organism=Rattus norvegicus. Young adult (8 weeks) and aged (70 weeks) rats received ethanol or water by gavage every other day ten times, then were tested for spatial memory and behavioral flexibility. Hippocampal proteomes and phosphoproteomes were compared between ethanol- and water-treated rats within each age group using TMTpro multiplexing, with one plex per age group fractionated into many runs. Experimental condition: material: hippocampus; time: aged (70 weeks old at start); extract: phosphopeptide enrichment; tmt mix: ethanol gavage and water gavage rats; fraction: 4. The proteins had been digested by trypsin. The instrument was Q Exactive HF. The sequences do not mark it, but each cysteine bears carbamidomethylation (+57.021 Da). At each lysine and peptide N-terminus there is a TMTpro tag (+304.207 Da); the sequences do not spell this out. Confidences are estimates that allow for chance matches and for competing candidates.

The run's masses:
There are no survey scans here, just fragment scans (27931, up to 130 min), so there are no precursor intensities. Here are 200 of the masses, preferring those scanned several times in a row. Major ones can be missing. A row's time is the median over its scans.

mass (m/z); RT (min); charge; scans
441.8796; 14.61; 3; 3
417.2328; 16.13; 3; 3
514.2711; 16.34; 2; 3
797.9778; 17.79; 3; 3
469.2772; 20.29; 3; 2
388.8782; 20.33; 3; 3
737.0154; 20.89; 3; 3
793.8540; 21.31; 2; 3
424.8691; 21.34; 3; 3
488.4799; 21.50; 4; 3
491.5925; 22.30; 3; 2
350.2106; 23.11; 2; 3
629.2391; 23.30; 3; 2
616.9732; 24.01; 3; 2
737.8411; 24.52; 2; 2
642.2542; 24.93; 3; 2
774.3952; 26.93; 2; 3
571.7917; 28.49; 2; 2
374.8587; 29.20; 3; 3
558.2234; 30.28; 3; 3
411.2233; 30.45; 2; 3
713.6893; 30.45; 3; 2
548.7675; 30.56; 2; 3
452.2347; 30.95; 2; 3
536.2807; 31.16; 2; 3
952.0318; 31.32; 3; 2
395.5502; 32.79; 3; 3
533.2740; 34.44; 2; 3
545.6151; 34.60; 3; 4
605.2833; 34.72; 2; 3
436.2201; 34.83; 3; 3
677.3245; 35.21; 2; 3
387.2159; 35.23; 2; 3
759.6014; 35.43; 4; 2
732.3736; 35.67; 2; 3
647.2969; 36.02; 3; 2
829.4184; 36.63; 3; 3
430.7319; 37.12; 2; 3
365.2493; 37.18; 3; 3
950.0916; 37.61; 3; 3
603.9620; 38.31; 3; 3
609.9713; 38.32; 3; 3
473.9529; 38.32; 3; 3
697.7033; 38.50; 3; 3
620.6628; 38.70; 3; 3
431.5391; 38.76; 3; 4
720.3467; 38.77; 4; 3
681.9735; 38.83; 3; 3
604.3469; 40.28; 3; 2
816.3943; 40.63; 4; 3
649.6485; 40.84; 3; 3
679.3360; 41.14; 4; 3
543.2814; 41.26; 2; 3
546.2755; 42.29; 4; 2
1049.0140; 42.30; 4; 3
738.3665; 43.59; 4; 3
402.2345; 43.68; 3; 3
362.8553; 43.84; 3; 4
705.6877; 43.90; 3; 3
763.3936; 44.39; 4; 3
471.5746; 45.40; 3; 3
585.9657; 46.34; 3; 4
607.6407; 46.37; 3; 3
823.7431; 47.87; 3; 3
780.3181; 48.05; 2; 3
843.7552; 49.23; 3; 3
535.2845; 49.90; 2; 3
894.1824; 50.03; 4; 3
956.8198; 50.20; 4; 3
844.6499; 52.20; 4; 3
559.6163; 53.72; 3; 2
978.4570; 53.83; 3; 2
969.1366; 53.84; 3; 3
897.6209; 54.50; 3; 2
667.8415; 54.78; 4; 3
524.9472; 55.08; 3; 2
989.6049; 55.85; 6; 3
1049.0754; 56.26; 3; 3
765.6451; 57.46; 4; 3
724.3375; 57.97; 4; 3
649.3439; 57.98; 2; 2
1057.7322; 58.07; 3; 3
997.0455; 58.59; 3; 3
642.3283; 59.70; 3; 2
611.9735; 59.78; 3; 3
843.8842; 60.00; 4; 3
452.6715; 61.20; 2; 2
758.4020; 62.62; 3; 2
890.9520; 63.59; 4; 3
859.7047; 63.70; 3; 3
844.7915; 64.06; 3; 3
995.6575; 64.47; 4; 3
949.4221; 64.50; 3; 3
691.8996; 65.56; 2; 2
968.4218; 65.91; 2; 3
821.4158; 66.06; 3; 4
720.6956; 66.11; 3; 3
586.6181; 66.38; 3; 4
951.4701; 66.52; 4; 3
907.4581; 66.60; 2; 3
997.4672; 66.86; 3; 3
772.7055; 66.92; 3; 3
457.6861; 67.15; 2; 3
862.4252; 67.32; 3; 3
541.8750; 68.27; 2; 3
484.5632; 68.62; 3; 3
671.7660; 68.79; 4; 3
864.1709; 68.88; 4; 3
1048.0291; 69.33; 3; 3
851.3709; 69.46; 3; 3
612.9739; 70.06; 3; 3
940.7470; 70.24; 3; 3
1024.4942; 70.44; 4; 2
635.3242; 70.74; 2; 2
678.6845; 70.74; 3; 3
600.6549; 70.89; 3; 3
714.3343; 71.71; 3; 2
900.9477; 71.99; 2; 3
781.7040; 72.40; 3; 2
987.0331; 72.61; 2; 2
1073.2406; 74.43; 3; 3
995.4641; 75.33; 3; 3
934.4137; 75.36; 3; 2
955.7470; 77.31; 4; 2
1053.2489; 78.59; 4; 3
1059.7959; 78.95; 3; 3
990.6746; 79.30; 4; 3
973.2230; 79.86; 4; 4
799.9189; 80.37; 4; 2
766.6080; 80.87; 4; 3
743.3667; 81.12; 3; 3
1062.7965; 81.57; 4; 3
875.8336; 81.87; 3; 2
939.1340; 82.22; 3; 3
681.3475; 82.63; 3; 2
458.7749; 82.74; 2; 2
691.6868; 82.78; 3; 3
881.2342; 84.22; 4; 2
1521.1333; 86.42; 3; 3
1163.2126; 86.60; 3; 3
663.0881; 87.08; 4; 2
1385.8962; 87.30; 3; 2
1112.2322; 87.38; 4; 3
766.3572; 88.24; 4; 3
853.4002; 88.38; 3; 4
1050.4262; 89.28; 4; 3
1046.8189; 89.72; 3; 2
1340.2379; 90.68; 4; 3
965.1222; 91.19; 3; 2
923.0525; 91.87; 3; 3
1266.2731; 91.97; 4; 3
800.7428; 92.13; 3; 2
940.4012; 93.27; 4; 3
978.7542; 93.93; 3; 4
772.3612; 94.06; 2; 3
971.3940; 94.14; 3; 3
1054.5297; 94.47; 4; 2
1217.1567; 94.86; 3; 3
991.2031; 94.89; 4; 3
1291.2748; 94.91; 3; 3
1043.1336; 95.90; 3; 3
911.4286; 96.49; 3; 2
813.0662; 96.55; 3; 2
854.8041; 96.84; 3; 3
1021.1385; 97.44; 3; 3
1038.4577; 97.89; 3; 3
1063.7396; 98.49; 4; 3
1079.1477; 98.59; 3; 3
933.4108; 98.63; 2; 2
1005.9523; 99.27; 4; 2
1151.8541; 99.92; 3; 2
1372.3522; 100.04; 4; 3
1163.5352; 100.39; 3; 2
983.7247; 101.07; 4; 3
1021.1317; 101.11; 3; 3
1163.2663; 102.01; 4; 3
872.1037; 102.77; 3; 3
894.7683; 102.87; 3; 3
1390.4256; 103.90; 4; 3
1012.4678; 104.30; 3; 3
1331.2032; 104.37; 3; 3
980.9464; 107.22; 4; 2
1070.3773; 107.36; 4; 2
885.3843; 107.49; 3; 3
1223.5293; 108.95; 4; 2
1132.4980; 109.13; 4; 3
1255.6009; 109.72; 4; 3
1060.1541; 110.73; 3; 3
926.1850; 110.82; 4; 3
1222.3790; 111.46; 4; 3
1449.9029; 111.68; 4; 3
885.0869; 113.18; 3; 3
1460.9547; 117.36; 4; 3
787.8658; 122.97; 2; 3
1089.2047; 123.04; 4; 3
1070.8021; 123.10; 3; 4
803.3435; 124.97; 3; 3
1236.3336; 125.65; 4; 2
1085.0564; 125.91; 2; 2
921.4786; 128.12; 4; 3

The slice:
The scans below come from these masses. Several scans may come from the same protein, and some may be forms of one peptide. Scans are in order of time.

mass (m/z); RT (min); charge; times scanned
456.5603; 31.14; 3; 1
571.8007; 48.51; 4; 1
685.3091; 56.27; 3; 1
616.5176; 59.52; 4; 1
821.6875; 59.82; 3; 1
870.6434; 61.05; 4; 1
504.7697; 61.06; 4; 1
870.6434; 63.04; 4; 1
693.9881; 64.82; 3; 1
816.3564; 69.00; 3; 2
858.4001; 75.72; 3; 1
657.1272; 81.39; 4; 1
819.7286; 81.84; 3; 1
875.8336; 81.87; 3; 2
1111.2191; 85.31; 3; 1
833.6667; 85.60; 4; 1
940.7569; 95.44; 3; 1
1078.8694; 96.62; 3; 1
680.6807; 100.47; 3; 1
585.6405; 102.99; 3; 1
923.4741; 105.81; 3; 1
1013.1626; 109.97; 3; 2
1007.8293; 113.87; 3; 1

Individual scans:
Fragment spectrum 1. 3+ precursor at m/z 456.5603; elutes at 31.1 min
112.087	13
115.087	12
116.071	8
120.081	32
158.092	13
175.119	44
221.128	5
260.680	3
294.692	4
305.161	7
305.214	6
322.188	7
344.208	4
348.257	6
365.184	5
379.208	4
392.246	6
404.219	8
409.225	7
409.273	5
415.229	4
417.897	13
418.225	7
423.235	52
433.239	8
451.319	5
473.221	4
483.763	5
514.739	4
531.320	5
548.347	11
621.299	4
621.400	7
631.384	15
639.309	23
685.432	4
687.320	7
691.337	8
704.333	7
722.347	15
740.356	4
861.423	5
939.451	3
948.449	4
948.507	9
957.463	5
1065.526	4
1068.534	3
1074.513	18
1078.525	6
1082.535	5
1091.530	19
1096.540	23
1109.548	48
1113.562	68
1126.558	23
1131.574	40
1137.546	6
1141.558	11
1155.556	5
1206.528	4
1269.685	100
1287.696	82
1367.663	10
ID: SRT(+79.97)TDTFR, probability 0.95
Protein: Protein piccolo (Pclo, Q9JKS6)
Fragment ions: R-NH3 immonium at 112.087; F immonium at 120.081; y1-NH3 at 158.092; y1 at 175.119; y2-NH3 at 305.161; tag ion at 305.214; y2 at 322.188; b3(2+) at 365.184; b1 at 392.246; y3 at 423.235; b5(2+) at 473.221; b6-H2O(2+) at 514.739; b2-NH3 at 531.320; b2 at 548.347; y5-H2O at 621.299; b3-H3PO4 at 631.384; y5 at 639.309; y6-H3PO4 at 722.347; b6-H3PO4 at 948.507; prec at 1367.663

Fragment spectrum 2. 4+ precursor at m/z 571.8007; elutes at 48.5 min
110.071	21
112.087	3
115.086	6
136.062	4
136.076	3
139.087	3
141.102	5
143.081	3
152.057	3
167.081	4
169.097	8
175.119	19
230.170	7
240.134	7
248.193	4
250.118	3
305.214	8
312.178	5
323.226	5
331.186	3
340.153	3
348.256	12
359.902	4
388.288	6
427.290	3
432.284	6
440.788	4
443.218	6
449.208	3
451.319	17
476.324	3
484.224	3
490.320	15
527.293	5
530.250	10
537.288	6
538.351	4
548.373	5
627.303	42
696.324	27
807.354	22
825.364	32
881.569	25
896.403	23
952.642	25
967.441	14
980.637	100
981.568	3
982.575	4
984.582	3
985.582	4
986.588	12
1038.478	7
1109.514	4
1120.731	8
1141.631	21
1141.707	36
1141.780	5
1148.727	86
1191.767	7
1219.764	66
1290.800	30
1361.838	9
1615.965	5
ID: KGSVPAAAAES(+79.97)PSMHR, probability 0.99
Protein: a variant or close relative of Protein piccolo (Pclo, Q9JKS6)
Fragment ions: H immonium at 110.071; R-NH3 immonium at 112.087; internal-AA-CO at 115.086; internal-PA-CO at 141.102; internal-AA at 143.081; internal-PA at 169.097; y1 at 175.119; internal-PAA at 240.134; tag ion at 305.214; y2 at 312.178; b3-H2O(2+) at 432.284; y3 at 443.218; y9-H3PO4(2+) at 484.224; y4 at 530.250; y5 at 627.303; y6-H3PO4 at 696.324; y7-H3PO4 at 825.364; b3 at 881.569; y8-H3PO4 at 896.403; a4 at 952.642; y9-H3PO4 at 967.441; b4 at 980.637; y10-H3PO4 at 1038.478; y11-H3PO4 at 1109.514; a6 at 1120.731; b6 at 1148.727; a7 at 1191.767; b7 at 1219.764; b8 at 1290.800; b9 at 1361.838

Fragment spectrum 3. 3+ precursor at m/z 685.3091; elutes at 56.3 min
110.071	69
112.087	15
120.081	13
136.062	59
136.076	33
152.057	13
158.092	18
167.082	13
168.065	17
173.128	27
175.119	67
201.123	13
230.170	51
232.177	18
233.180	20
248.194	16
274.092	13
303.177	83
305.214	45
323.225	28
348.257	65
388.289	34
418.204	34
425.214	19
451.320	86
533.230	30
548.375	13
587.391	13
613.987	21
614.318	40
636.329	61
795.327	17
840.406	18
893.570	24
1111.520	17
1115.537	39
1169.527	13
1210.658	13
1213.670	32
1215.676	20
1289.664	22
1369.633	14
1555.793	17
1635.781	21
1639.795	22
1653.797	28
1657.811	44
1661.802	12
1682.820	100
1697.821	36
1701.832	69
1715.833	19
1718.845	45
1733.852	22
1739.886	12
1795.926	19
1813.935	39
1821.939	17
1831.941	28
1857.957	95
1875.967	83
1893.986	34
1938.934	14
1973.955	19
ID: KSS(+79.97)TS(+79.97)FDDDAGR, probability 0.50; alternatively KSST(+79.97)S(+79.97)FDDDAGR, probability 0.20; alternatively KS(+79.97)STS(+79.97)FDDDAGR, probability 0.15; alternatively KSS(+79.97)T(+79.97)SFDDDAGR, probability 0.10
The fragments leave the site open.
Protein: Protein piccolo (Pclo, Q9JKS6)
Fragment ions, assuming the first: R-NH3 immonium at 112.087; F immonium at 120.081; y1-NH3 at 158.092; y1 at 175.119; y3 at 303.177; tag ion at 305.214; y4 at 418.204; y5 at 533.230; y7 at 795.327; b3-H3PO4 at 893.570

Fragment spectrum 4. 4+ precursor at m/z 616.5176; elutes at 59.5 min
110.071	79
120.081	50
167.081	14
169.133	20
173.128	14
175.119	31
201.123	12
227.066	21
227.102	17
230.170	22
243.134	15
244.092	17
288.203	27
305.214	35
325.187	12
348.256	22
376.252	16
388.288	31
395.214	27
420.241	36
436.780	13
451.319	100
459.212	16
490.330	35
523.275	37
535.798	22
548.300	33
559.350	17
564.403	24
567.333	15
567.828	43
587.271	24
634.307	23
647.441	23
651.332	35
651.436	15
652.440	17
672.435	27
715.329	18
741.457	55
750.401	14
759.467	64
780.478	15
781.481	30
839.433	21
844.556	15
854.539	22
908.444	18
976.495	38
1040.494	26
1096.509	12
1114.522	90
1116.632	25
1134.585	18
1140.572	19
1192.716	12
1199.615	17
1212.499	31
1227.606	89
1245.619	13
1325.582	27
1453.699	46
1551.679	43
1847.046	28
ID: DQFGSS(+79.97)HS(+79.97)LPEVQQHM(+15.99)R, probability 0.55; alternatively DQFGS(+79.97)SHS(+79.97)LPEVQQHM(+15.99)R, probability 0.35
The fragments leave the site open.
Protein: Protein piccolo (Pclo, Q9JKS6)
Fragment ions, assuming the first: H immonium at 110.071; F immonium at 120.081; y1 at 175.119; tag ion at 305.214; y3-CH4SO at 395.214; b1 at 420.241; y3 at 459.212; y4-CH4SO at 523.275; b2 at 548.300; y4 at 587.271; y5-CH4SO at 651.332; y5 at 715.329; y6-CH4SO at 750.401; b6-H3PO4 at 908.444; y8-CH4SO at 976.495; y8 at 1040.494; b8-H3PO4 at 1212.499; b9-H3PO4 at 1325.582; b11-H3PO4 at 1551.679

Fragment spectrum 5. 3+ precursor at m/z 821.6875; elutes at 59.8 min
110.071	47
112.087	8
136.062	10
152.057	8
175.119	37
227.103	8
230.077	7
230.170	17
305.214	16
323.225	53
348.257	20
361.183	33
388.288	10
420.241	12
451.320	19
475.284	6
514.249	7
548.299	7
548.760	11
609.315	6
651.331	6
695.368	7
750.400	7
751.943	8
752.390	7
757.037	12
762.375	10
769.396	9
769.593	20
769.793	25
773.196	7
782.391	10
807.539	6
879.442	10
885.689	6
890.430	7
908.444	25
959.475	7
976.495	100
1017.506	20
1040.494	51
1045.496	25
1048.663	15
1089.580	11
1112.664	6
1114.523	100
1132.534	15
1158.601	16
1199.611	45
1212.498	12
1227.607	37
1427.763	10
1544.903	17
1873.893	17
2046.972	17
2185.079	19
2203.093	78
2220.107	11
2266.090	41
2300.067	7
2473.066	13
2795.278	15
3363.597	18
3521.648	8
ID: DQFGS(+79.97)SHS(+79.97)LPEVQQHM(+15.99)R, probability 0.60; alternatively DQFGSS(+79.97)HS(+79.97)LPEVQQHM(+15.99)R, probability 0.40
The fragments leave the site open.
Protein: Protein piccolo (Pclo, Q9JKS6)
Fragment ions, assuming the first: H immonium at 110.071; R-NH3 immonium at 112.087; y1 at 175.119; tag ion at 305.214; b1 at 420.241; b2 at 548.299; y5-CH4SO at 651.331; b3 at 695.368; y6-CH4SO at 750.400; b4 at 752.390; y7-CH4SO at 879.442; b6-H3PO4 at 908.444; y8-CH4SO at 976.495; y8 at 1040.494; b7-H3PO4 at 1045.496; y9-CH4SO at 1089.580; b8-H3PO4 at 1212.498

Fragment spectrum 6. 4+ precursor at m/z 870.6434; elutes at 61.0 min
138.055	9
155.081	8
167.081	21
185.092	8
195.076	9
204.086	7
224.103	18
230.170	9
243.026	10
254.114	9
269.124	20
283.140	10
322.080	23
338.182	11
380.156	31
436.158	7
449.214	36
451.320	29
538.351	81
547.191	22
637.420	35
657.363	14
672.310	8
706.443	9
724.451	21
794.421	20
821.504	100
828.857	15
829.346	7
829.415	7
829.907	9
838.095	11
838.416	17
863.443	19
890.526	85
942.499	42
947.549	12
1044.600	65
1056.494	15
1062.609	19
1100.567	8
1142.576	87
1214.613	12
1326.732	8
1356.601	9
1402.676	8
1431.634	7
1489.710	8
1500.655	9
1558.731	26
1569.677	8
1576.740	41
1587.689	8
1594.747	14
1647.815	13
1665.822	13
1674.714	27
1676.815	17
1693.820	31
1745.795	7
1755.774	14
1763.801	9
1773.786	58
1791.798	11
ID: GSHAHS(+79.97)GPTSAGSSSVPS(+79.97)PGQPGS(+79.97)PSVSK, probability 0.50; alternatively GSHAHSGPTS(+79.97)AGSSSVPS(+79.97)PGQPGS(+79.97)PSVSK, probability 0.20; alternatively GSHAHSGPT(+79.97)SAGSSSVPS(+79.97)PGQPGS(+79.97)PSVSK, probability 0.15
The fragments leave the site open.
Protein: Protein piccolo (Pclo, Q9JKS6)
Fragment ions, assuming the first: internal-GP at 155.081; internal-PS-H2O at 167.081; internal-PS at 185.092; internal-PGQ at 283.140; internal-S(+79.97)GP at 322.080; y1 at 451.320; y2 at 538.351; internal-PS(+79.97)PGQ at 547.191; y3 at 637.420; b4 at 657.363; y4-H2O at 706.443; y4 at 724.451; b5 at 794.421; y5 at 821.504; b6-H3PO4 at 863.443; y6-H3PO4 at 890.526; y7-H3PO4 at 947.549; y8-H3PO4 at 1044.600; y8 at 1142.576; y11-H3PO4 at 1326.732; b11-H2O at 1356.601; b12 at 1431.634; b13-H2O at 1500.655; b14-H2O at 1587.689; b15-H3PO4 at 1594.747; b15-H2O at 1674.714; b16-H3PO4 at 1693.820; a16 at 1763.801; b16-H2O at 1773.786; b16 at 1791.798

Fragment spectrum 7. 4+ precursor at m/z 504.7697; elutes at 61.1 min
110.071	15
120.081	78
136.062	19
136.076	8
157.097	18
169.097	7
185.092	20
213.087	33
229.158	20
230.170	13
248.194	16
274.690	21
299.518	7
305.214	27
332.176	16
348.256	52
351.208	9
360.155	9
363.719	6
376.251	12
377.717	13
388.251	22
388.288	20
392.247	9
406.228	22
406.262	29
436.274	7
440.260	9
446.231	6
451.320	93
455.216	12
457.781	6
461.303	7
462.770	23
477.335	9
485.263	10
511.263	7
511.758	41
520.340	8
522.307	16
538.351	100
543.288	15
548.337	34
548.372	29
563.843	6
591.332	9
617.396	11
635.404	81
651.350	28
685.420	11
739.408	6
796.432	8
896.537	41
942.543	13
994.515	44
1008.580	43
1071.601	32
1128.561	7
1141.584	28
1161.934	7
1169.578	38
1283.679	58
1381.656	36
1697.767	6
ID: SRS(+79.97)HGIFPDPSK, probability 0.99
Protein: Protein piccolo (Pclo, Q9JKS6)
Fragment ions: H immonium at 110.071; F immonium at 120.081; internal-PS-CO at 157.097; internal-PS at 185.092; internal-PD at 213.087; tag ion at 305.214; internal-FPD at 360.155; b4-H3PO4(2+) at 377.717; b1 at 392.247; b5-H3PO4(2+) at 406.228; y1 at 451.320; b5(2+) at 455.216; b6-H3PO4(2+) at 462.770; b6(2+) at 511.758; y2-H2O at 520.340; y2 at 538.351; y3-H2O at 617.396; y3 at 635.404; b7-H3PO4 at 1071.601; a7 at 1141.584; b7 at 1169.578; b9-H3PO4 at 1283.679; b9 at 1381.656

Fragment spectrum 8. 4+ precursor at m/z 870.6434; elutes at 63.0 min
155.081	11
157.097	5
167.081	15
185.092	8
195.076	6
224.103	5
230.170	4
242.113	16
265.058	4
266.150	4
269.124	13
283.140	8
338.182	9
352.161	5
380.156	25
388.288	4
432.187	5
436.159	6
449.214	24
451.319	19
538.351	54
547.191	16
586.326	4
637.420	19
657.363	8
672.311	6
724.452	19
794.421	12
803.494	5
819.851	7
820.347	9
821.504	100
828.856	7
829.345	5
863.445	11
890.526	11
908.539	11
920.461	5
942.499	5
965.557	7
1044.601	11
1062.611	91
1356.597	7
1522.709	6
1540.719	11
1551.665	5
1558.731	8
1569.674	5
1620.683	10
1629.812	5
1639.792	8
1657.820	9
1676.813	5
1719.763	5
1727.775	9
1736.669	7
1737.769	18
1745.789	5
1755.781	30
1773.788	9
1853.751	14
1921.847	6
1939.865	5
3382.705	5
ID: GSHAHS(+79.97)GPTS(+79.97)AGSSSVPS(+79.97)PGQPGSPSVSK, probability 0.30; alternatively GSHAHS(+79.97)GPT(+79.97)SAGSSSVPS(+79.97)PGQPGSPSVSK, probability 0.15; alternatively GSHAHS(+79.97)GPTSAGSS(+79.97)SVPS(+79.97)PGQPGSPSVSK, probability 0.10; alternatively GSHAHS(+79.97)GPTSAGS(+79.97)SSVPS(+79.97)PGQPGSPSVSK, probability 0.10
The fragments leave the site open.
Protein: Protein piccolo (Pclo, Q9JKS6), if the peptide is right
Fragment ions, assuming the first: internal-GP at 155.081; internal-SP-CO at 157.097; internal-SP-H2O at 167.081; internal-SP at 185.092; internal-PGS-H2O at 224.103; internal-PGS at 242.113; internal-PS(+79.97) at 265.058; internal-PGQ at 283.140; y1 at 451.319; y2 at 538.351; internal-PS(+79.97)PGQ at 547.191; b3 at 586.326; y3 at 637.420; b4 at 657.363; y4 at 724.452; b5 at 794.421; y5-H2O at 803.494; y5 at 821.504; b6-H3PO4 at 863.445; y6-H2O at 890.526; y6 at 908.539; b7-H3PO4 at 920.461; y7 at 965.557; y8-H2O at 1044.601; y8 at 1062.611; b11-H3PO4 at 1356.597; b16-H3PO4 at 1773.788; b16-H2O at 1853.751

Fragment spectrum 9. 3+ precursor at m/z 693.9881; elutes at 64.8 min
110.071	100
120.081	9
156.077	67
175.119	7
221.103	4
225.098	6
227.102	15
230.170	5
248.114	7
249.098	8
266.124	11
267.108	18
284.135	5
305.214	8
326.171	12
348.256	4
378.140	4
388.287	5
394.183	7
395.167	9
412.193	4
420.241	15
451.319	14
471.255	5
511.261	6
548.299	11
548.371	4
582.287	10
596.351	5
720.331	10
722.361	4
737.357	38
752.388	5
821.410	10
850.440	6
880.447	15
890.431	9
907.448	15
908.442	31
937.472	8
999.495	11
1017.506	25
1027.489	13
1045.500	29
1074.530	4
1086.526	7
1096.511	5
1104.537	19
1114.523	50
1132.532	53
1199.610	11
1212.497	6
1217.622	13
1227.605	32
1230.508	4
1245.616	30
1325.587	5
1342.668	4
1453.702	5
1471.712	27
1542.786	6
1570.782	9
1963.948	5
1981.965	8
ID: DQFGS(+79.97)SHSLPEVQQH, probability 0.65; alternatively DQFGSS(+79.97)HSLPEVQQH, probability 0.35
The fragments leave the site open.
Protein: Protein piccolo (Pclo, Q9JKS6)
Fragment ions, assuming the first: H immonium at 110.071; F immonium at 120.081; y1 at 156.077; internal-SH at 225.098; internal-PE at 227.102; y2-H2O at 266.124; y2-NH3 at 267.108; y2 at 284.135; tag ion at 305.214; internal-PEV at 326.171; y3-H2O at 394.183; y3-NH3 at 395.167; y3 at 412.193; b1 at 420.241; y4 at 511.261; b2 at 548.299; internal-PEVQQ at 582.287; y6-NH3 at 720.331; y6 at 737.357; b4 at 752.388; b5-H3PO4 at 821.410; y7 at 850.440; b6-H3PO4 at 908.442; y8 at 937.472; b7-H3PO4 at 1045.500; y9 at 1074.530; b8-H3PO4 at 1132.532; b8-H2O at 1212.497; b8 at 1230.508; b9-H3PO4 at 1245.616; b9-H2O at 1325.587; b10-H3PO4 at 1342.668; b11-H3PO4 at 1471.712; b12-H3PO4 at 1570.782

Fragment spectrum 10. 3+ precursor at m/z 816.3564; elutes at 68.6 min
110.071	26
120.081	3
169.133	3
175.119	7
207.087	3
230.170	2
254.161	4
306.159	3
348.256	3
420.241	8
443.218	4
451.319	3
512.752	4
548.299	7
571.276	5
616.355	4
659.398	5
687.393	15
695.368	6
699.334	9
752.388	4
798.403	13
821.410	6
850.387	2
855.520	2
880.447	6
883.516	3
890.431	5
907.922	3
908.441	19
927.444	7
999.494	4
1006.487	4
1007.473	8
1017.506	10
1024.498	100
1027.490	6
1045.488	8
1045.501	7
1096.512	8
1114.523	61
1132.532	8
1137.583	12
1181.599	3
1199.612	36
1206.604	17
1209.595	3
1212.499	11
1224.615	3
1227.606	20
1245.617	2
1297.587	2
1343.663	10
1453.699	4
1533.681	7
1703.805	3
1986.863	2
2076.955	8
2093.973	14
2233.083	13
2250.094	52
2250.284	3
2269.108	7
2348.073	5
ID: DQFGS(+79.97)SHS(+79.97)LPEVQQHMR, probability 0.75; alternatively DQFGSS(+79.97)HS(+79.97)LPEVQQHMR, probability 0.25
The fragments leave the site open.
Protein: Protein piccolo (Pclo, Q9JKS6)
Fragment ions, assuming the first: H immonium at 110.071; F immonium at 120.081; y1 at 175.119; y2 at 306.159; b1 at 420.241; y3 at 443.218; y8(2+) at 512.752; b2 at 548.299; y4 at 571.276; b3 at 695.368; y5 at 699.334; b4 at 752.388; y6 at 798.403; b5-H3PO4 at 821.410; b6-H3PO4 at 908.441; y7 at 927.444; y8-H2O at 1006.487; y8-NH3 at 1007.473; y8 at 1024.498; b7-H3PO4 at 1045.501; y9 at 1137.583; y10-H3PO4 at 1206.604; b8-H3PO4 at 1212.499; y11-H3PO4 at 1343.663

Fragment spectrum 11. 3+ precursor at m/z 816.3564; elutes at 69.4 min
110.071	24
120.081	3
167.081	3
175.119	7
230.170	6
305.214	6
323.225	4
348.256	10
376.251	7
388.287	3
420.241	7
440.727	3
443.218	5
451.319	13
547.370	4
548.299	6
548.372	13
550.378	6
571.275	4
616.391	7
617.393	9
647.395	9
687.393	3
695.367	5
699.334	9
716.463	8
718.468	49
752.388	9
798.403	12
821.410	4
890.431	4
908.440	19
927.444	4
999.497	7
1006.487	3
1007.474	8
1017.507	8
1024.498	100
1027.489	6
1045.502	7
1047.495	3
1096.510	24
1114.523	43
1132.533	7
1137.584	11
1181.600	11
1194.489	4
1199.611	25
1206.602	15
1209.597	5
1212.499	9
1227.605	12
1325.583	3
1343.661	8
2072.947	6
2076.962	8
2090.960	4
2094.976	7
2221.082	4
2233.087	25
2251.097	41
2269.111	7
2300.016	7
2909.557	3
ID: DQFGS(+79.97)SHS(+79.97)LPEVQQHMR, probability 0.65; alternatively DQFGSS(+79.97)HS(+79.97)LPEVQQHMR, probability 0.35
The fragments leave the site open.
Protein: Protein piccolo (Pclo, Q9JKS6)
Fragment ions, assuming the first: H immonium at 110.071; F immonium at 120.081; y1 at 175.119; tag ion at 305.214; b1 at 420.241; y3 at 443.218; b2 at 548.299; y4 at 571.275; b3 at 695.367; y5 at 699.334; b4 at 752.388; y6 at 798.403; b5-H3PO4 at 821.410; b6-H3PO4 at 908.440; y7 at 927.444; y8-H2O at 1006.487; y8-NH3 at 1007.474; y8 at 1024.498; b7-H3PO4 at 1045.502; y9 at 1137.584; y10-H3PO4 at 1206.602; b8-H3PO4 at 1212.499; b9-H3PO4 at 1325.583; y11-H3PO4 at 1343.661

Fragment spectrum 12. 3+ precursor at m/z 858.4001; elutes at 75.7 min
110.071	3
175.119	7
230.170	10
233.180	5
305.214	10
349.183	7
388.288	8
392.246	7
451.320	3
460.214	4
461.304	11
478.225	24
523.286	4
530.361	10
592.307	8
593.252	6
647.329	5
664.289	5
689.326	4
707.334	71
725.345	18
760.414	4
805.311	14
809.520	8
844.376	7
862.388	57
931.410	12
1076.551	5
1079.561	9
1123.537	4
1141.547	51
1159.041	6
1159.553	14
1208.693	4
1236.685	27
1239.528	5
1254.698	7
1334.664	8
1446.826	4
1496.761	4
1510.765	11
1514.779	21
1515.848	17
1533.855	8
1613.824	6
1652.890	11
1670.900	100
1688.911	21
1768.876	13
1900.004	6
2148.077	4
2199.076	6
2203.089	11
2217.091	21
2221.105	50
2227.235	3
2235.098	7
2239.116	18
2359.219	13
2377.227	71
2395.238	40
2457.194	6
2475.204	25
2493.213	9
ID: SMS(+79.97)DPKPLS(+79.97)PTADESSR, probability 0.99
Protein: Protein piccolo (Pclo, Q9JKS6)
Fragment ions: y1 at 175.119; tag ion at 305.214; y3 at 349.183; b1 at 392.246; y4-H2O at 460.214; y4 at 478.225; b2 at 523.286; internal-PK at 530.361; b3-H3PO4 at 592.307; y5 at 593.252; y6 at 664.289; b4-H3PO4 at 707.334; b4 at 805.311; y8-H2O at 844.376; y8 at 862.388; y9-H3PO4 at 931.410; y11-H3PO4 at 1141.547; b6-H3PO4 at 1236.685; y11 at 1239.528; b6 at 1334.664; b8-H3PO4 at 1446.826; b9-H3PO4 at 1613.824; y13-H3PO4 at 1670.900; y13 at 1768.876

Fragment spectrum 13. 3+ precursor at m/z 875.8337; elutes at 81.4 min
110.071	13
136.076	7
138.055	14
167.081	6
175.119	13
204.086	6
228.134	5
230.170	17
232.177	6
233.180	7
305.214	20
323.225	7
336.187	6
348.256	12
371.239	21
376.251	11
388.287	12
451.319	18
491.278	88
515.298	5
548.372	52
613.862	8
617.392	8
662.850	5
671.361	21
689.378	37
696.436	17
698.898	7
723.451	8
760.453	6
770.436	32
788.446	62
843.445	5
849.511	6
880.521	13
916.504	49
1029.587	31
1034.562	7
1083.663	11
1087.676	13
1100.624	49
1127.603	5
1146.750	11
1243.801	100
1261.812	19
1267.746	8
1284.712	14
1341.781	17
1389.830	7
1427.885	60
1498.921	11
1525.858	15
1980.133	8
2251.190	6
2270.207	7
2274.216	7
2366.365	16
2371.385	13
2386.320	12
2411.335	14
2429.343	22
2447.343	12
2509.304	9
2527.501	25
ID: ADPTVQLAPSPPKS(+79.97)PK, probability 0.99
Protein: Protein piccolo (Pclo, Q9JKS6)
Fragment ions: internal-VQ at 228.134; tag ion at 305.214; a1 at 348.256; b1 at 376.251; y1 at 451.319; b2 at 491.278; y2 at 548.372; y5-H2O(2+) at 613.862; y3-H3PO4 at 617.392; b4-H2O at 671.361; b4 at 689.378; a5 at 760.453; b5-H2O at 770.436; b5 at 788.446; b6 at 916.504; b7 at 1029.587; b8 at 1100.624; y5-H3PO4 at 1146.750; y6-H3PO4 at 1243.801; b10 at 1284.712; y6 at 1341.781; y8-H3PO4 at 1427.885; y9-H3PO4 at 1498.921; y8 at 1525.858; b14-H3PO4 at 1980.133

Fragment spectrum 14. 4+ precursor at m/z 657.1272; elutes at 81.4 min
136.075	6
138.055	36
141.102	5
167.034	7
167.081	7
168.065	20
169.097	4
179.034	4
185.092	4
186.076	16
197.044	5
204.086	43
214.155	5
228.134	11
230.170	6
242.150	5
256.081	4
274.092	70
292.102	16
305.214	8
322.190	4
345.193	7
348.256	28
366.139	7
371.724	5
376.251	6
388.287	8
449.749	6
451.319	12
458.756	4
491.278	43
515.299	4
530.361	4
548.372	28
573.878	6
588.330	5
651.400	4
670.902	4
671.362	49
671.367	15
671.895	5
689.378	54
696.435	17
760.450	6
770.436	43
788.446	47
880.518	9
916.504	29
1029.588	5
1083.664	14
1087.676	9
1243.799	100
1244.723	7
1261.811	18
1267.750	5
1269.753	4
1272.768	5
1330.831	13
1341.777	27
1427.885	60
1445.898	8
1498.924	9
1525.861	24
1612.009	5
The same neutral mass as scan 13, in a different charge state and at about the same time. Recurring here: scan 13's b4, b5, b6, b7, y1, y2, y6 and y8.
ID: ADPTVQLAPSPPKS(+79.97)PK, probability 0.99
Protein: Protein piccolo (Pclo, Q9JKS6)
Fragment ions: internal-AP-CO at 141.102; internal-PS-H2O at 167.081; internal-AP at 169.097; internal-PS at 185.092; internal-QL-CO at 214.155; internal-VQ at 228.134; internal-QL at 242.150; tag ion at 305.214; a1 at 348.256; b1 at 376.251; y1 at 451.319; b2 at 491.278; y2-H2O at 530.361; y2 at 548.372; y5-H3PO4(2+) at 573.878; b3 at 588.330; b4-H2O at 671.367; b4 at 689.378; a5 at 760.450; b5-H2O at 770.436; b5 at 788.446; b6 at 916.504; b7 at 1029.588; y6-H3PO4 at 1243.799; y5 at 1244.723; y7-H3PO4 at 1330.831; y6 at 1341.777; y8-H3PO4 at 1427.885; y9-H3PO4 at 1498.924; y8 at 1525.861; y10-H3PO4 at 1612.009

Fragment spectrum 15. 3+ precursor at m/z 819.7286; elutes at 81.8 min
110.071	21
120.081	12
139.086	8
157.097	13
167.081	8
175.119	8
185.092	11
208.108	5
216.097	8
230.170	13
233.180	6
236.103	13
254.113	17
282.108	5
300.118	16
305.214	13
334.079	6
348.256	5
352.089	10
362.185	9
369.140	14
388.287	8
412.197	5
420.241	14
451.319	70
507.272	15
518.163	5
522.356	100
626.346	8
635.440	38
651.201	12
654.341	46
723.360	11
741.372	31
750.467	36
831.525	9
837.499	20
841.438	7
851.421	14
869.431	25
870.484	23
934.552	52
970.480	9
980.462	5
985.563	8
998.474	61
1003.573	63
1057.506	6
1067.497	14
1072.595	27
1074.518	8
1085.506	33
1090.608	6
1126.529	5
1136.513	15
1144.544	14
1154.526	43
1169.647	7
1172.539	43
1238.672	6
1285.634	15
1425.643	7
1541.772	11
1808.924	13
ID: DSFSQESSPSS(+79.97)PSDLAK, probability 0.90; alternatively DSFSQESSPS(+79.97)SPSDLAK, probability 0.10
The fragments leave the site open.
Protein: Protein piccolo (Pclo, Q9JKS6)
Fragment ions, assuming the first: F immonium at 120.081; internal-SP-CO at 157.097; internal-SP-H2O at 167.081; internal-SP at 185.092; internal-SQ at 216.097; internal-PSD-H2O at 282.108; internal-PSD at 300.118; tag ion at 305.214; internal-PSS(+79.97)-H2O at 334.079; internal-PSS(+79.97) at 352.089; b1 at 420.241; y1 at 451.319; b2 at 507.272; y2 at 522.356; a3 at 626.346; y3 at 635.440; internal-PSS(+79.97)PSD at 651.201; b3 at 654.341; b4-H2O at 723.360; b4 at 741.372; y4 at 750.467; y5 at 837.499; a5 at 841.438; b5-H2O at 851.421; b5 at 869.431; y6 at 934.552; y16-H3PO4(2+) at 970.480; b6-H2O at 980.462; b6 at 998.474; y7-H3PO4 at 1003.573; a7 at 1057.506; b7-H2O at 1067.497; b7 at 1085.506; y8-H3PO4 at 1090.608; a8 at 1144.544; b8-H2O at 1154.526; b8 at 1172.539; y9 at 1285.634; b11-H3PO4 at 1425.643

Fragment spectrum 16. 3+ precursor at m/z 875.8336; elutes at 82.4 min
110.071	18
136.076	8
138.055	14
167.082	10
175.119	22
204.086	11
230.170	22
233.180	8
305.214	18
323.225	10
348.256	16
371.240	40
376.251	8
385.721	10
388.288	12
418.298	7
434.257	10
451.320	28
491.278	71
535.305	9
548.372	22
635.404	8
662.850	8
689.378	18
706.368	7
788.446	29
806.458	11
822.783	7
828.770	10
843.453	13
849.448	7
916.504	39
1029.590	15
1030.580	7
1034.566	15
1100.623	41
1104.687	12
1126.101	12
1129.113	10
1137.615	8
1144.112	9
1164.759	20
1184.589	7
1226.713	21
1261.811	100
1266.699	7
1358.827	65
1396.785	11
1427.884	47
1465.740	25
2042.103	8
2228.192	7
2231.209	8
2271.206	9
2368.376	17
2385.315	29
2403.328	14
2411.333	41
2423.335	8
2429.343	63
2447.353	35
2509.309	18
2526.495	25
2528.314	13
The same precursor as scan 13. A modification may sit on another residue here, which would move the fragments between the two sites. Recurring here: scan 13's b2, b4, b5, b6, b7, b8, y1 and y2.
ID: ADPTVQLAPS(+79.97)PPKSPK, probability 0.99
Protein: Protein piccolo (Pclo, Q9JKS6)
Fragment ions: tag ion at 305.214; a1 at 348.256; b1 at 376.251; y1 at 451.320; b2 at 491.278; y2 at 548.372; y3 at 635.404; b4 at 689.378; b5 at 788.446; b6 at 916.504; b7 at 1029.590; b8 at 1100.623; y5 at 1164.759; y6 at 1261.811; b10-H3PO4 at 1266.699; y8-H3PO4 at 1427.884

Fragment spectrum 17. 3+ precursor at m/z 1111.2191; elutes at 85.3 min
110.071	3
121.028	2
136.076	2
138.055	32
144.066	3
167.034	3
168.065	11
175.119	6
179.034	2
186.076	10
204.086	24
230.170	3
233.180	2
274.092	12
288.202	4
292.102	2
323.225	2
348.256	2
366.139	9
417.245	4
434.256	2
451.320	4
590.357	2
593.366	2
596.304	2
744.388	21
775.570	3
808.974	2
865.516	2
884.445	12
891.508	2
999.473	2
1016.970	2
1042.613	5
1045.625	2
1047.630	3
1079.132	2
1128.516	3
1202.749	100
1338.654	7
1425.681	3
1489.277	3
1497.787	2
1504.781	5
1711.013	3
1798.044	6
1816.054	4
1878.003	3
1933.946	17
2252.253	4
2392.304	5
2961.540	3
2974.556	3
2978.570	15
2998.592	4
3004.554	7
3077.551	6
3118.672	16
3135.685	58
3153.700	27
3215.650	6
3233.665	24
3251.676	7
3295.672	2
ID: ERPKT(+79.97)PPSNLSPIEDAS(+79.97)PTEELR, probability 0.95
Protein: Protein piccolo (Pclo, Q9JKS6)
Fragment ions: y1 at 175.119; y2 at 288.202; y3 at 417.245; b1 at 434.256; b2 at 590.357; internal-PPSNLS at 596.304; y6 at 744.388; y8-H3PO4 at 884.445; y9-H3PO4 at 999.473; y10-H3PO4 at 1128.516; b5-H3PO4 at 1202.749; y12-H3PO4 at 1338.654; y13-H3PO4 at 1425.681; b10-H3PO4 at 1711.013; b11-H3PO4 at 1798.044; b11-H2O at 1878.003; y18-H3PO4 at 1933.946; b15-H3PO4 at 2252.253

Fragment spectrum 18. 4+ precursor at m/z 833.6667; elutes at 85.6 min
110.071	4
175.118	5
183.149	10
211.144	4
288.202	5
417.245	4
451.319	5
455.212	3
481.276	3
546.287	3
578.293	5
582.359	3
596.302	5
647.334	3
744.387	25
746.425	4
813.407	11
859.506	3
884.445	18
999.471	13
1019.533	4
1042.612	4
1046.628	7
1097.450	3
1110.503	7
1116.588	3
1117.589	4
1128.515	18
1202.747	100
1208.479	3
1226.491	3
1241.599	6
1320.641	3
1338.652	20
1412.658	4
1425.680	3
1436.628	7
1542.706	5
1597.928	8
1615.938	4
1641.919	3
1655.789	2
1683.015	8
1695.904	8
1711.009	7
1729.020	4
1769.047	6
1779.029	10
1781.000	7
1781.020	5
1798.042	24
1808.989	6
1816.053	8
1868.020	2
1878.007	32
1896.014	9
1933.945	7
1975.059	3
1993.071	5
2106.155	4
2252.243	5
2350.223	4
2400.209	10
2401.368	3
Same neutral mass as scan 17, at another charge and at about the same time. Shared peaks include that scan's y1, y2, y3 and y6.
ID: ERPKT(+79.97)PPSNLSPIEDAS(+79.97)PTEELR, probability 0.90
Protein: Protein piccolo (Pclo, Q9JKS6)
Fragment ions: y1 at 175.118; internal-PI-CO at 183.149; internal-PI at 211.144; y2 at 288.202; y3 at 417.245; internal-PIED at 455.212; y4 at 546.287; internal-PPSNLS at 596.302; y5 at 647.334; y6 at 744.387; y7-H3PO4 at 813.407; y8-H3PO4 at 884.445; y9-H3PO4 at 999.471; y9 at 1097.450; y10-H3PO4 at 1128.515; b5-H3PO4 at 1202.747; y10-H2O at 1208.479; y10 at 1226.491; y11-H3PO4 at 1241.599; y12-H3PO4 at 1338.652; y13-H3PO4 at 1425.680; y12 at 1436.628; b9-H3PO4 at 1597.928; b9 at 1695.904; b10-H3PO4 at 1711.009; a10 at 1781.000; b11-H3PO4 at 1798.042; b10 at 1808.989; a11 at 1868.020; b11-H2O at 1878.007; b11 at 1896.014; y18-H3PO4 at 1933.945; b12-H2O at 1975.059; b12 at 1993.071; b13 at 2106.155; b15-H3PO4 at 2252.243; b15 at 2350.223

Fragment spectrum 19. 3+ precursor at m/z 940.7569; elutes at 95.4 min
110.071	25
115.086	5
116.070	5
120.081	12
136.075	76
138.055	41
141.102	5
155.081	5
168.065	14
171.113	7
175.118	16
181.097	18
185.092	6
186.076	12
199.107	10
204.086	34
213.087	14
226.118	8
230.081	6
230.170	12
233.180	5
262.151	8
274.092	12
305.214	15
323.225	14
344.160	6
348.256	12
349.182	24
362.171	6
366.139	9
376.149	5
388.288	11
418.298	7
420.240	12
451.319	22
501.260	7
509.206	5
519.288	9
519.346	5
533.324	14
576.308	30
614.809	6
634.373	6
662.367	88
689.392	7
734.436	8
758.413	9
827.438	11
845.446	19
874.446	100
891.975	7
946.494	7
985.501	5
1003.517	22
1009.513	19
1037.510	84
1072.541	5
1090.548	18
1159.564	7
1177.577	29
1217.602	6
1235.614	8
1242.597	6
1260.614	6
ID: DLEPDYPTYM(+15.99)SSGTSS(+79.97)IGGISSR, probability 0.90; alternatively DLEPDYPTYM(+15.99)SSGTS(+79.97)SIGGISSR, probability 0.10
The fragments leave the site open.
Protein: Protein piccolo (Pclo, Q9JKS6)
Fragment ions, assuming the first: Y immonium at 136.075; internal-IG at 171.113; y1 at 175.118; internal-PT-H2O at 181.097; internal-PD-CO at 185.092; internal-PT at 199.107; internal-PD at 213.087; y2 at 262.151; tag ion at 305.214; internal-YPT-H2O at 344.160; y3 at 349.182; internal-YPT at 362.171; internal-PDY at 376.149; b1 at 420.240; internal-PTYM(+15.99) at 509.206; y5 at 519.288; b2 at 533.324; y6 at 576.308; a3 at 634.373; b3 at 662.367; y7 at 689.392; y8-H3PO4 at 758.413; y9-H3PO4 at 845.446; b5 at 874.446; y10-H3PO4 at 946.494; y11-H3PO4 at 1003.517; a6 at 1009.513; b6 at 1037.510; y12-H3PO4 at 1090.548; y13-H3PO4 at 1177.577; b8-H2O at 1217.602; b8 at 1235.614

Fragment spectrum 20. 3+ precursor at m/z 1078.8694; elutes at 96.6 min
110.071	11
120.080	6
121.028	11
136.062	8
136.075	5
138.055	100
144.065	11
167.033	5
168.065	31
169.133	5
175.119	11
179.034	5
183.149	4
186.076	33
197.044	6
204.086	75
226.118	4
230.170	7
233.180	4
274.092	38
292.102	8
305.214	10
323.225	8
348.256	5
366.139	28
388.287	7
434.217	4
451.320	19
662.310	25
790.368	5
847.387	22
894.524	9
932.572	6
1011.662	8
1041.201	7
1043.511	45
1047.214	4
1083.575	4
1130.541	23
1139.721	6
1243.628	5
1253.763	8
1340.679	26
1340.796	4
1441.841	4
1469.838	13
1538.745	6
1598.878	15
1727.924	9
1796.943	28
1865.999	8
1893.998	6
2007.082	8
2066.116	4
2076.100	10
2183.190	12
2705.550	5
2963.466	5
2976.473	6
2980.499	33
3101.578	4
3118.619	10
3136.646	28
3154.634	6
ID: GRIPIVAQNSEEES(+79.97)PLSPVGQPMGMAR, probability 0.99
Protein: a variant or close relative of Protein piccolo (Pclo, Q9JKS6)
Fragment ions: y1 at 175.119; tag ion at 305.214; y4 at 434.217; y6 at 662.310; y7 at 790.368; y8 at 847.387; b7 at 1011.662; y10 at 1043.511; y11 at 1130.541; b8 at 1139.721; y12 at 1243.628; b9 at 1253.763; y13 at 1340.679; b10 at 1340.796; a11 at 1441.841; b11 at 1469.838; y15-H3PO4 at 1538.745; b12 at 1598.878; b13 at 1727.924; b14-H3PO4 at 1796.943; b15-H3PO4 at 1893.998; b16-H3PO4 at 2007.082

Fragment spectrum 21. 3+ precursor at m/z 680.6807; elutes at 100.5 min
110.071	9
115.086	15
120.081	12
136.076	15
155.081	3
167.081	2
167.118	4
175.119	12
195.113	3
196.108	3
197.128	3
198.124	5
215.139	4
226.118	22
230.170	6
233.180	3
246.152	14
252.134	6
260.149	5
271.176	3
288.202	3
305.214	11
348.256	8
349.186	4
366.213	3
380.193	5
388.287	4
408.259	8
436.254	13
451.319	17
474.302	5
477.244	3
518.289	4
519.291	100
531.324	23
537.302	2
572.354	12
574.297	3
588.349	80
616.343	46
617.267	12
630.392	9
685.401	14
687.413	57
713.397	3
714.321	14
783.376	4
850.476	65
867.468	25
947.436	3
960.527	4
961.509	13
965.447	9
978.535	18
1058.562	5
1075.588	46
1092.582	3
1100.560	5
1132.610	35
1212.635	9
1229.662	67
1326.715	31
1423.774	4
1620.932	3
ID: MT(+79.97)PPPGPQYGVGSVLR, probability 0.99
Protein: a variant or close relative of Protein piccolo (Pclo, Q9JKS6)
Fragment ions: Y immonium at 136.076; internal-PG at 155.081; internal-PP-CO at 167.118; y1 at 175.119; internal-PP at 195.113; internal-PQ-CO at 198.124; internal-PQ at 226.118; internal-PPG at 252.134; y2-NH3 at 271.176; y2 at 288.202; tag ion at 305.214; internal-PPPG at 349.186; internal-PGPQ at 380.193; a1 at 408.259; b1 at 436.254; y4 at 474.302; internal-PPGPQ at 477.244; b2-H3PO4 at 519.291; y5 at 531.324; internal-PPPGPQ at 574.297; b3-H3PO4 at 616.343; b2 at 617.267; y6 at 630.392; y7 at 687.413; b4-H3PO4 at 713.397; b3 at 714.321; y8 at 850.476; b6-H3PO4 at 867.468; b6-H2O at 947.436; y9-H2O at 960.527; y9-NH3 at 961.509; b6 at 965.447; y9 at 978.535; y10-NH3 at 1058.562; y10 at 1075.588; b8-H3PO4 at 1092.582; y11 at 1132.610; y12-NH3 at 1212.635; y12 at 1229.662; y13 at 1326.715; y14 at 1423.774

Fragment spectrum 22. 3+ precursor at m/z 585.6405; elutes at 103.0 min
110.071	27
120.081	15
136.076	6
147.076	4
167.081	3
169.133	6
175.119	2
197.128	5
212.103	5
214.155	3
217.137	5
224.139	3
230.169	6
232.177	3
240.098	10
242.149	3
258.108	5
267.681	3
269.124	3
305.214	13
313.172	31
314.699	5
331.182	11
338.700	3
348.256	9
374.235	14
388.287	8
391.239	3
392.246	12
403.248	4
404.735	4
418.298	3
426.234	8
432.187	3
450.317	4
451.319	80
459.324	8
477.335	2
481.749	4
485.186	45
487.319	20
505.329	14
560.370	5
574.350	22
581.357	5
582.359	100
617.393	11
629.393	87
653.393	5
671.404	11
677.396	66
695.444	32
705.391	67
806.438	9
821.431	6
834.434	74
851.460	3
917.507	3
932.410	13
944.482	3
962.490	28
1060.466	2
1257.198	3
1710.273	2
ID: SIS(+79.97)MEQLMK, probability 0.99
Protein: Protein piccolo (Pclo, Q9JKS6)
Fragment ions: internal-QL-CO at 214.155; internal-EQ-H2O at 240.098; internal-QL at 242.149; internal-EQ at 258.108; tag ion at 305.214; b1 at 392.246; y1 at 451.319; a2 at 477.335; b2-H2O at 487.319; b2 at 505.329; b3-H3PO4 at 574.350; y2 at 582.359; y3 at 695.444; b4-H3PO4 at 705.391; b5-H3PO4 at 834.434; b5 at 932.410; b6-H3PO4 at 962.490; b6 at 1060.466

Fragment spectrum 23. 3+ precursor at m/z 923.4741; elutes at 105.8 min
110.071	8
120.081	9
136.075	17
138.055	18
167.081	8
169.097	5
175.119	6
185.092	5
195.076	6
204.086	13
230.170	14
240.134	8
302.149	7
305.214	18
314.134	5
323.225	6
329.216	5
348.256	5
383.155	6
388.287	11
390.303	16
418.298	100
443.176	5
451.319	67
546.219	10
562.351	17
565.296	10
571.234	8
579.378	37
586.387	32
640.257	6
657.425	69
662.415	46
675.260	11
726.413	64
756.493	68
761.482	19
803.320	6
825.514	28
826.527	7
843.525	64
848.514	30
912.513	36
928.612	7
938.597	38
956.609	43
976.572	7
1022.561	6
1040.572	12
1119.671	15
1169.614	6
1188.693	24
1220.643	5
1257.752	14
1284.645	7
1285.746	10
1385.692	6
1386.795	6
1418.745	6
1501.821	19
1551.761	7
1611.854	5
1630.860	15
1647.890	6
ID: LPAAVSLYS(+79.97)PTDEQSVM(+15.99)QK, probability 0.98
Protein: Protein piccolo (Pclo, Q9JKS6)
Fragment ions: Y immonium at 136.075; internal-PA at 169.097; internal-PAA at 240.134; tag ion at 305.214; internal-PTD at 314.134; a1 at 390.303; b1 at 418.298; internal-PTDE at 443.176; y1 at 451.319; y2-NH3 at 562.351; internal-PTDEQ at 571.234; y2 at 579.378; b3 at 586.387; b4 at 657.425; y3-CH4SO at 662.415; y3 at 726.413; b5 at 756.493; y4-CH4SO at 761.482; b6-H2O at 825.514; b6 at 843.525; y5-CH4SO at 848.514; y5 at 912.513; a7 at 928.612; b7-H2O at 938.597; b7 at 956.609; y6-CH4SO at 976.572; y6-H2O at 1022.561; y6 at 1040.572; b8 at 1119.671; y7 at 1169.614; b9-H3PO4 at 1188.693; y8-CH4SO at 1220.643; y8 at 1284.645; b10-H3PO4 at 1285.746; y9 at 1385.692; b11-H3PO4 at 1386.795; y10-CH4SO at 1418.745; b12-H3PO4 at 1501.821; y11-H3PO4 at 1551.761; b13-H3PO4 at 1630.860

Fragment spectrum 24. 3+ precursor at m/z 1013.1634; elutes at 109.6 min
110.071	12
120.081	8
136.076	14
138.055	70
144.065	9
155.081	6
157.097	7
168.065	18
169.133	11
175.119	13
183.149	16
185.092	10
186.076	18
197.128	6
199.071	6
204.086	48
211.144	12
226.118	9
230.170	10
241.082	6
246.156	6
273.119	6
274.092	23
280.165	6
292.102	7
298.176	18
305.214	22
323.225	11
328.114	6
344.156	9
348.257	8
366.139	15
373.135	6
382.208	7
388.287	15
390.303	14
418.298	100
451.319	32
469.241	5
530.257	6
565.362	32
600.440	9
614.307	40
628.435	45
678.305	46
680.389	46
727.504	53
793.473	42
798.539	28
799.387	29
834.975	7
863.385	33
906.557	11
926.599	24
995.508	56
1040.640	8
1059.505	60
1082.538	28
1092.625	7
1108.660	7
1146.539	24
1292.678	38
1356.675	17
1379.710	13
ID: IPIVAQNSEEES(+79.97)PLSPVGQPM(+15.99)GMAR, probability 0.45; alternatively IPIVAQNS(+79.97)EEESPLSPVGQPMGM(+15.99)AR, probability 0.30; alternatively IPIVAQNS(+79.97)EEESPLSPVGQPM(+15.99)GMAR, probability 0.25
The fragments leave the site open.
Protein: a variant or close relative of Protein piccolo (Pclo, Q9JKS6)
Fragment ions, assuming the first: y1 at 175.119; y2 at 246.156; internal-PLS-H2O at 280.165; internal-PLS at 298.176; tag ion at 305.214; internal-PVGQ at 382.208; a1 at 390.303; b1 at 418.298; y10(2+) at 530.257; a3 at 600.440; y6-CH4SO at 614.307; b3 at 628.435; y6 at 678.305; b4 at 727.504; b5 at 798.539; y8-CH4SO at 799.387; y8 at 863.385; b6 at 926.599; y10-CH4SO at 995.508; b7 at 1040.640; y10 at 1059.505; y11-CH4SO at 1082.538; y11 at 1146.539; y13-CH4SO at 1292.678; y13 at 1356.675

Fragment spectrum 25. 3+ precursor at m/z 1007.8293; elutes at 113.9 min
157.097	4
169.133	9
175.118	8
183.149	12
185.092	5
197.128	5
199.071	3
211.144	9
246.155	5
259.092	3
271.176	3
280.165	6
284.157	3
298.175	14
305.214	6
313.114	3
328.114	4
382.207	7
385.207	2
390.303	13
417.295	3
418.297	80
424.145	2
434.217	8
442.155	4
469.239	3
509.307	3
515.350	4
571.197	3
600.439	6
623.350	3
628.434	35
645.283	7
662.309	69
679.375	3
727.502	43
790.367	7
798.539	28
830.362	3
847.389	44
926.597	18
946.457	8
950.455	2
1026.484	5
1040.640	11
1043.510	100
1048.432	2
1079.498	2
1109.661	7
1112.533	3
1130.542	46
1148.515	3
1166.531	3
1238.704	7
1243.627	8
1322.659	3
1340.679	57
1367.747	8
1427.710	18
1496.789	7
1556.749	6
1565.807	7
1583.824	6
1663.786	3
Compared with scan 20, this peptide measures about 213.12 Da lighter. The peaks in common include that scan's y4, y6, y7, y8, y10, y11, y12 and y13. Shifted by that mass: that scan's b7 to 798.539 (b5 here), b8 to 926.597 (b6 here), b9 to 1040.640 (b7 here).
ID: IPIVAQNS(+79.97)EEESPLSPVGQPMGMAR, probability 0.99
Protein: a variant or close relative of Protein piccolo (Pclo, Q9JKS6)
Fragment ions: internal-VG at 157.097; internal-PV-CO at 169.133; y1 at 175.118; internal-PI-CO at 183.149; internal-SP at 185.092; internal-PV at 197.128; internal-PI at 211.144; y2 at 246.155; internal-EE at 259.092; internal-SPL-H2O at 280.165; internal-SPV at 284.157; internal-SPL at 298.175; tag ion at 305.214; internal-PVGQ at 382.207; internal-SPLS at 385.207; a1 at 390.303; b1 at 418.297; y4 at 434.217; internal-PIVAQ at 509.307; b2 at 515.350; a3 at 600.439; internal-PIVAQN at 623.350; b3 at 628.434; y6-NH3 at 645.283; y6 at 662.309; b4 at 727.502; y7 at 790.367; b5 at 798.539; y8-NH3 at 830.362; y8 at 847.389; b6 at 926.597; y9 at 946.457; y10-NH3 at 1026.484; b7 at 1040.640; y10 at 1043.510; y19(2+) at 1048.432; b8-H3PO4 at 1109.661; y11-H2O at 1112.533; y11 at 1130.542; b9-H3PO4 at 1238.704; y12 at 1243.627; y13-H2O at 1322.659; y13 at 1340.679; b10-H3PO4 at 1367.747; y14 at 1427.710; b11-H3PO4 at 1496.789; y15 at 1556.749; b12-H3PO4 at 1583.824; b12-H2O at 1663.786

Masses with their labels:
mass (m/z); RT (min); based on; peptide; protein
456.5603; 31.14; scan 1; SRT(+79.97)TDTFR; Pclo
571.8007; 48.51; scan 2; KGSVPAAAAES(+79.97)PSMHR; a variant or close relative of Pclo
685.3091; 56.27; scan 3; KSS(+79.97)TS(+79.97)FDDDAGR (site uncertain); Pclo
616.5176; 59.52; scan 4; DQFGSS(+79.97)HS(+79.97)LPEVQQHM(+15.99)R (site uncertain); Pclo
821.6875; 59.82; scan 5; DQFGS(+79.97)SHS(+79.97)LPEVQQHM(+15.99)R (site uncertain); Pclo
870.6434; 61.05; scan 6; GSHAHS(+79.97)GPTSAGSSSVPS(+79.97)PGQPGS(+79.97)PSVSK (site uncertain); Pclo
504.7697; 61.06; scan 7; SRS(+79.97)HGIFPDPSK; Pclo
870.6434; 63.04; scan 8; GSHAHS(+79.97)GPTS(+79.97)AGSSSVPS(+79.97)PGQPGSPSVSK (only a guess); Pclo, if the peptide is right
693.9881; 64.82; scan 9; DQFGS(+79.97)SHSLPEVQQH (site uncertain); Pclo
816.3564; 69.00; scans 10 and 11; DQFGS(+79.97)SHS(+79.97)LPEVQQHMR (site uncertain); Pclo
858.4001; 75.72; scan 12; SMS(+79.97)DPKPLS(+79.97)PTADESSR; Pclo
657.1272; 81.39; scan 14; ADPTVQLAPSPPKS(+79.97)PK; Pclo
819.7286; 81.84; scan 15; DSFSQESSPSS(+79.97)PSDLAK (site uncertain); Pclo
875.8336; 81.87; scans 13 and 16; ADPTVQLAPS(+79.97)PPKSPK; Pclo
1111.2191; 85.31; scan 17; ERPKT(+79.97)PPSNLSPIEDAS(+79.97)PTEELR; Pclo
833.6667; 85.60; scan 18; ERPKT(+79.97)PPSNLSPIEDAS(+79.97)PTEELR; Pclo
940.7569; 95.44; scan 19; DLEPDYPTYM(+15.99)SSGTSS(+79.97)IGGISSR (site uncertain); Pclo
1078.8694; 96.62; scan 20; GRIPIVAQNSEEES(+79.97)PLSPVGQPMGMAR; a variant or close relative of Pclo
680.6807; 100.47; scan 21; MT(+79.97)PPPGPQYGVGSVLR; a variant or close relative of Pclo
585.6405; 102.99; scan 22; SIS(+79.97)MEQLMK; Pclo
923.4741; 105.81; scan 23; LPAAVSLYS(+79.97)PTDEQSVM(+15.99)QK; Pclo
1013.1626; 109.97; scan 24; IPIVAQNSEEES(+79.97)PLSPVGQPM(+15.99)GMAR (site uncertain); a variant or close relative of Pclo
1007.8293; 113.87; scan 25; IPIVAQNS(+79.97)EEESPLSPVGQPMGMAR; a variant or close relative of Pclo

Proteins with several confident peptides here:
- Scans 1, 2, 3, 4, 5, 6, 7, 9, 10, 11, 12, 13, 14, 15, 16, 17, 18, 19, 20, 21, 22, 23, 24 and 25: 17 peptides of Protein piccolo (Pclo, Q9JKS6) or of its close relatives. Scan 8 may belong here too.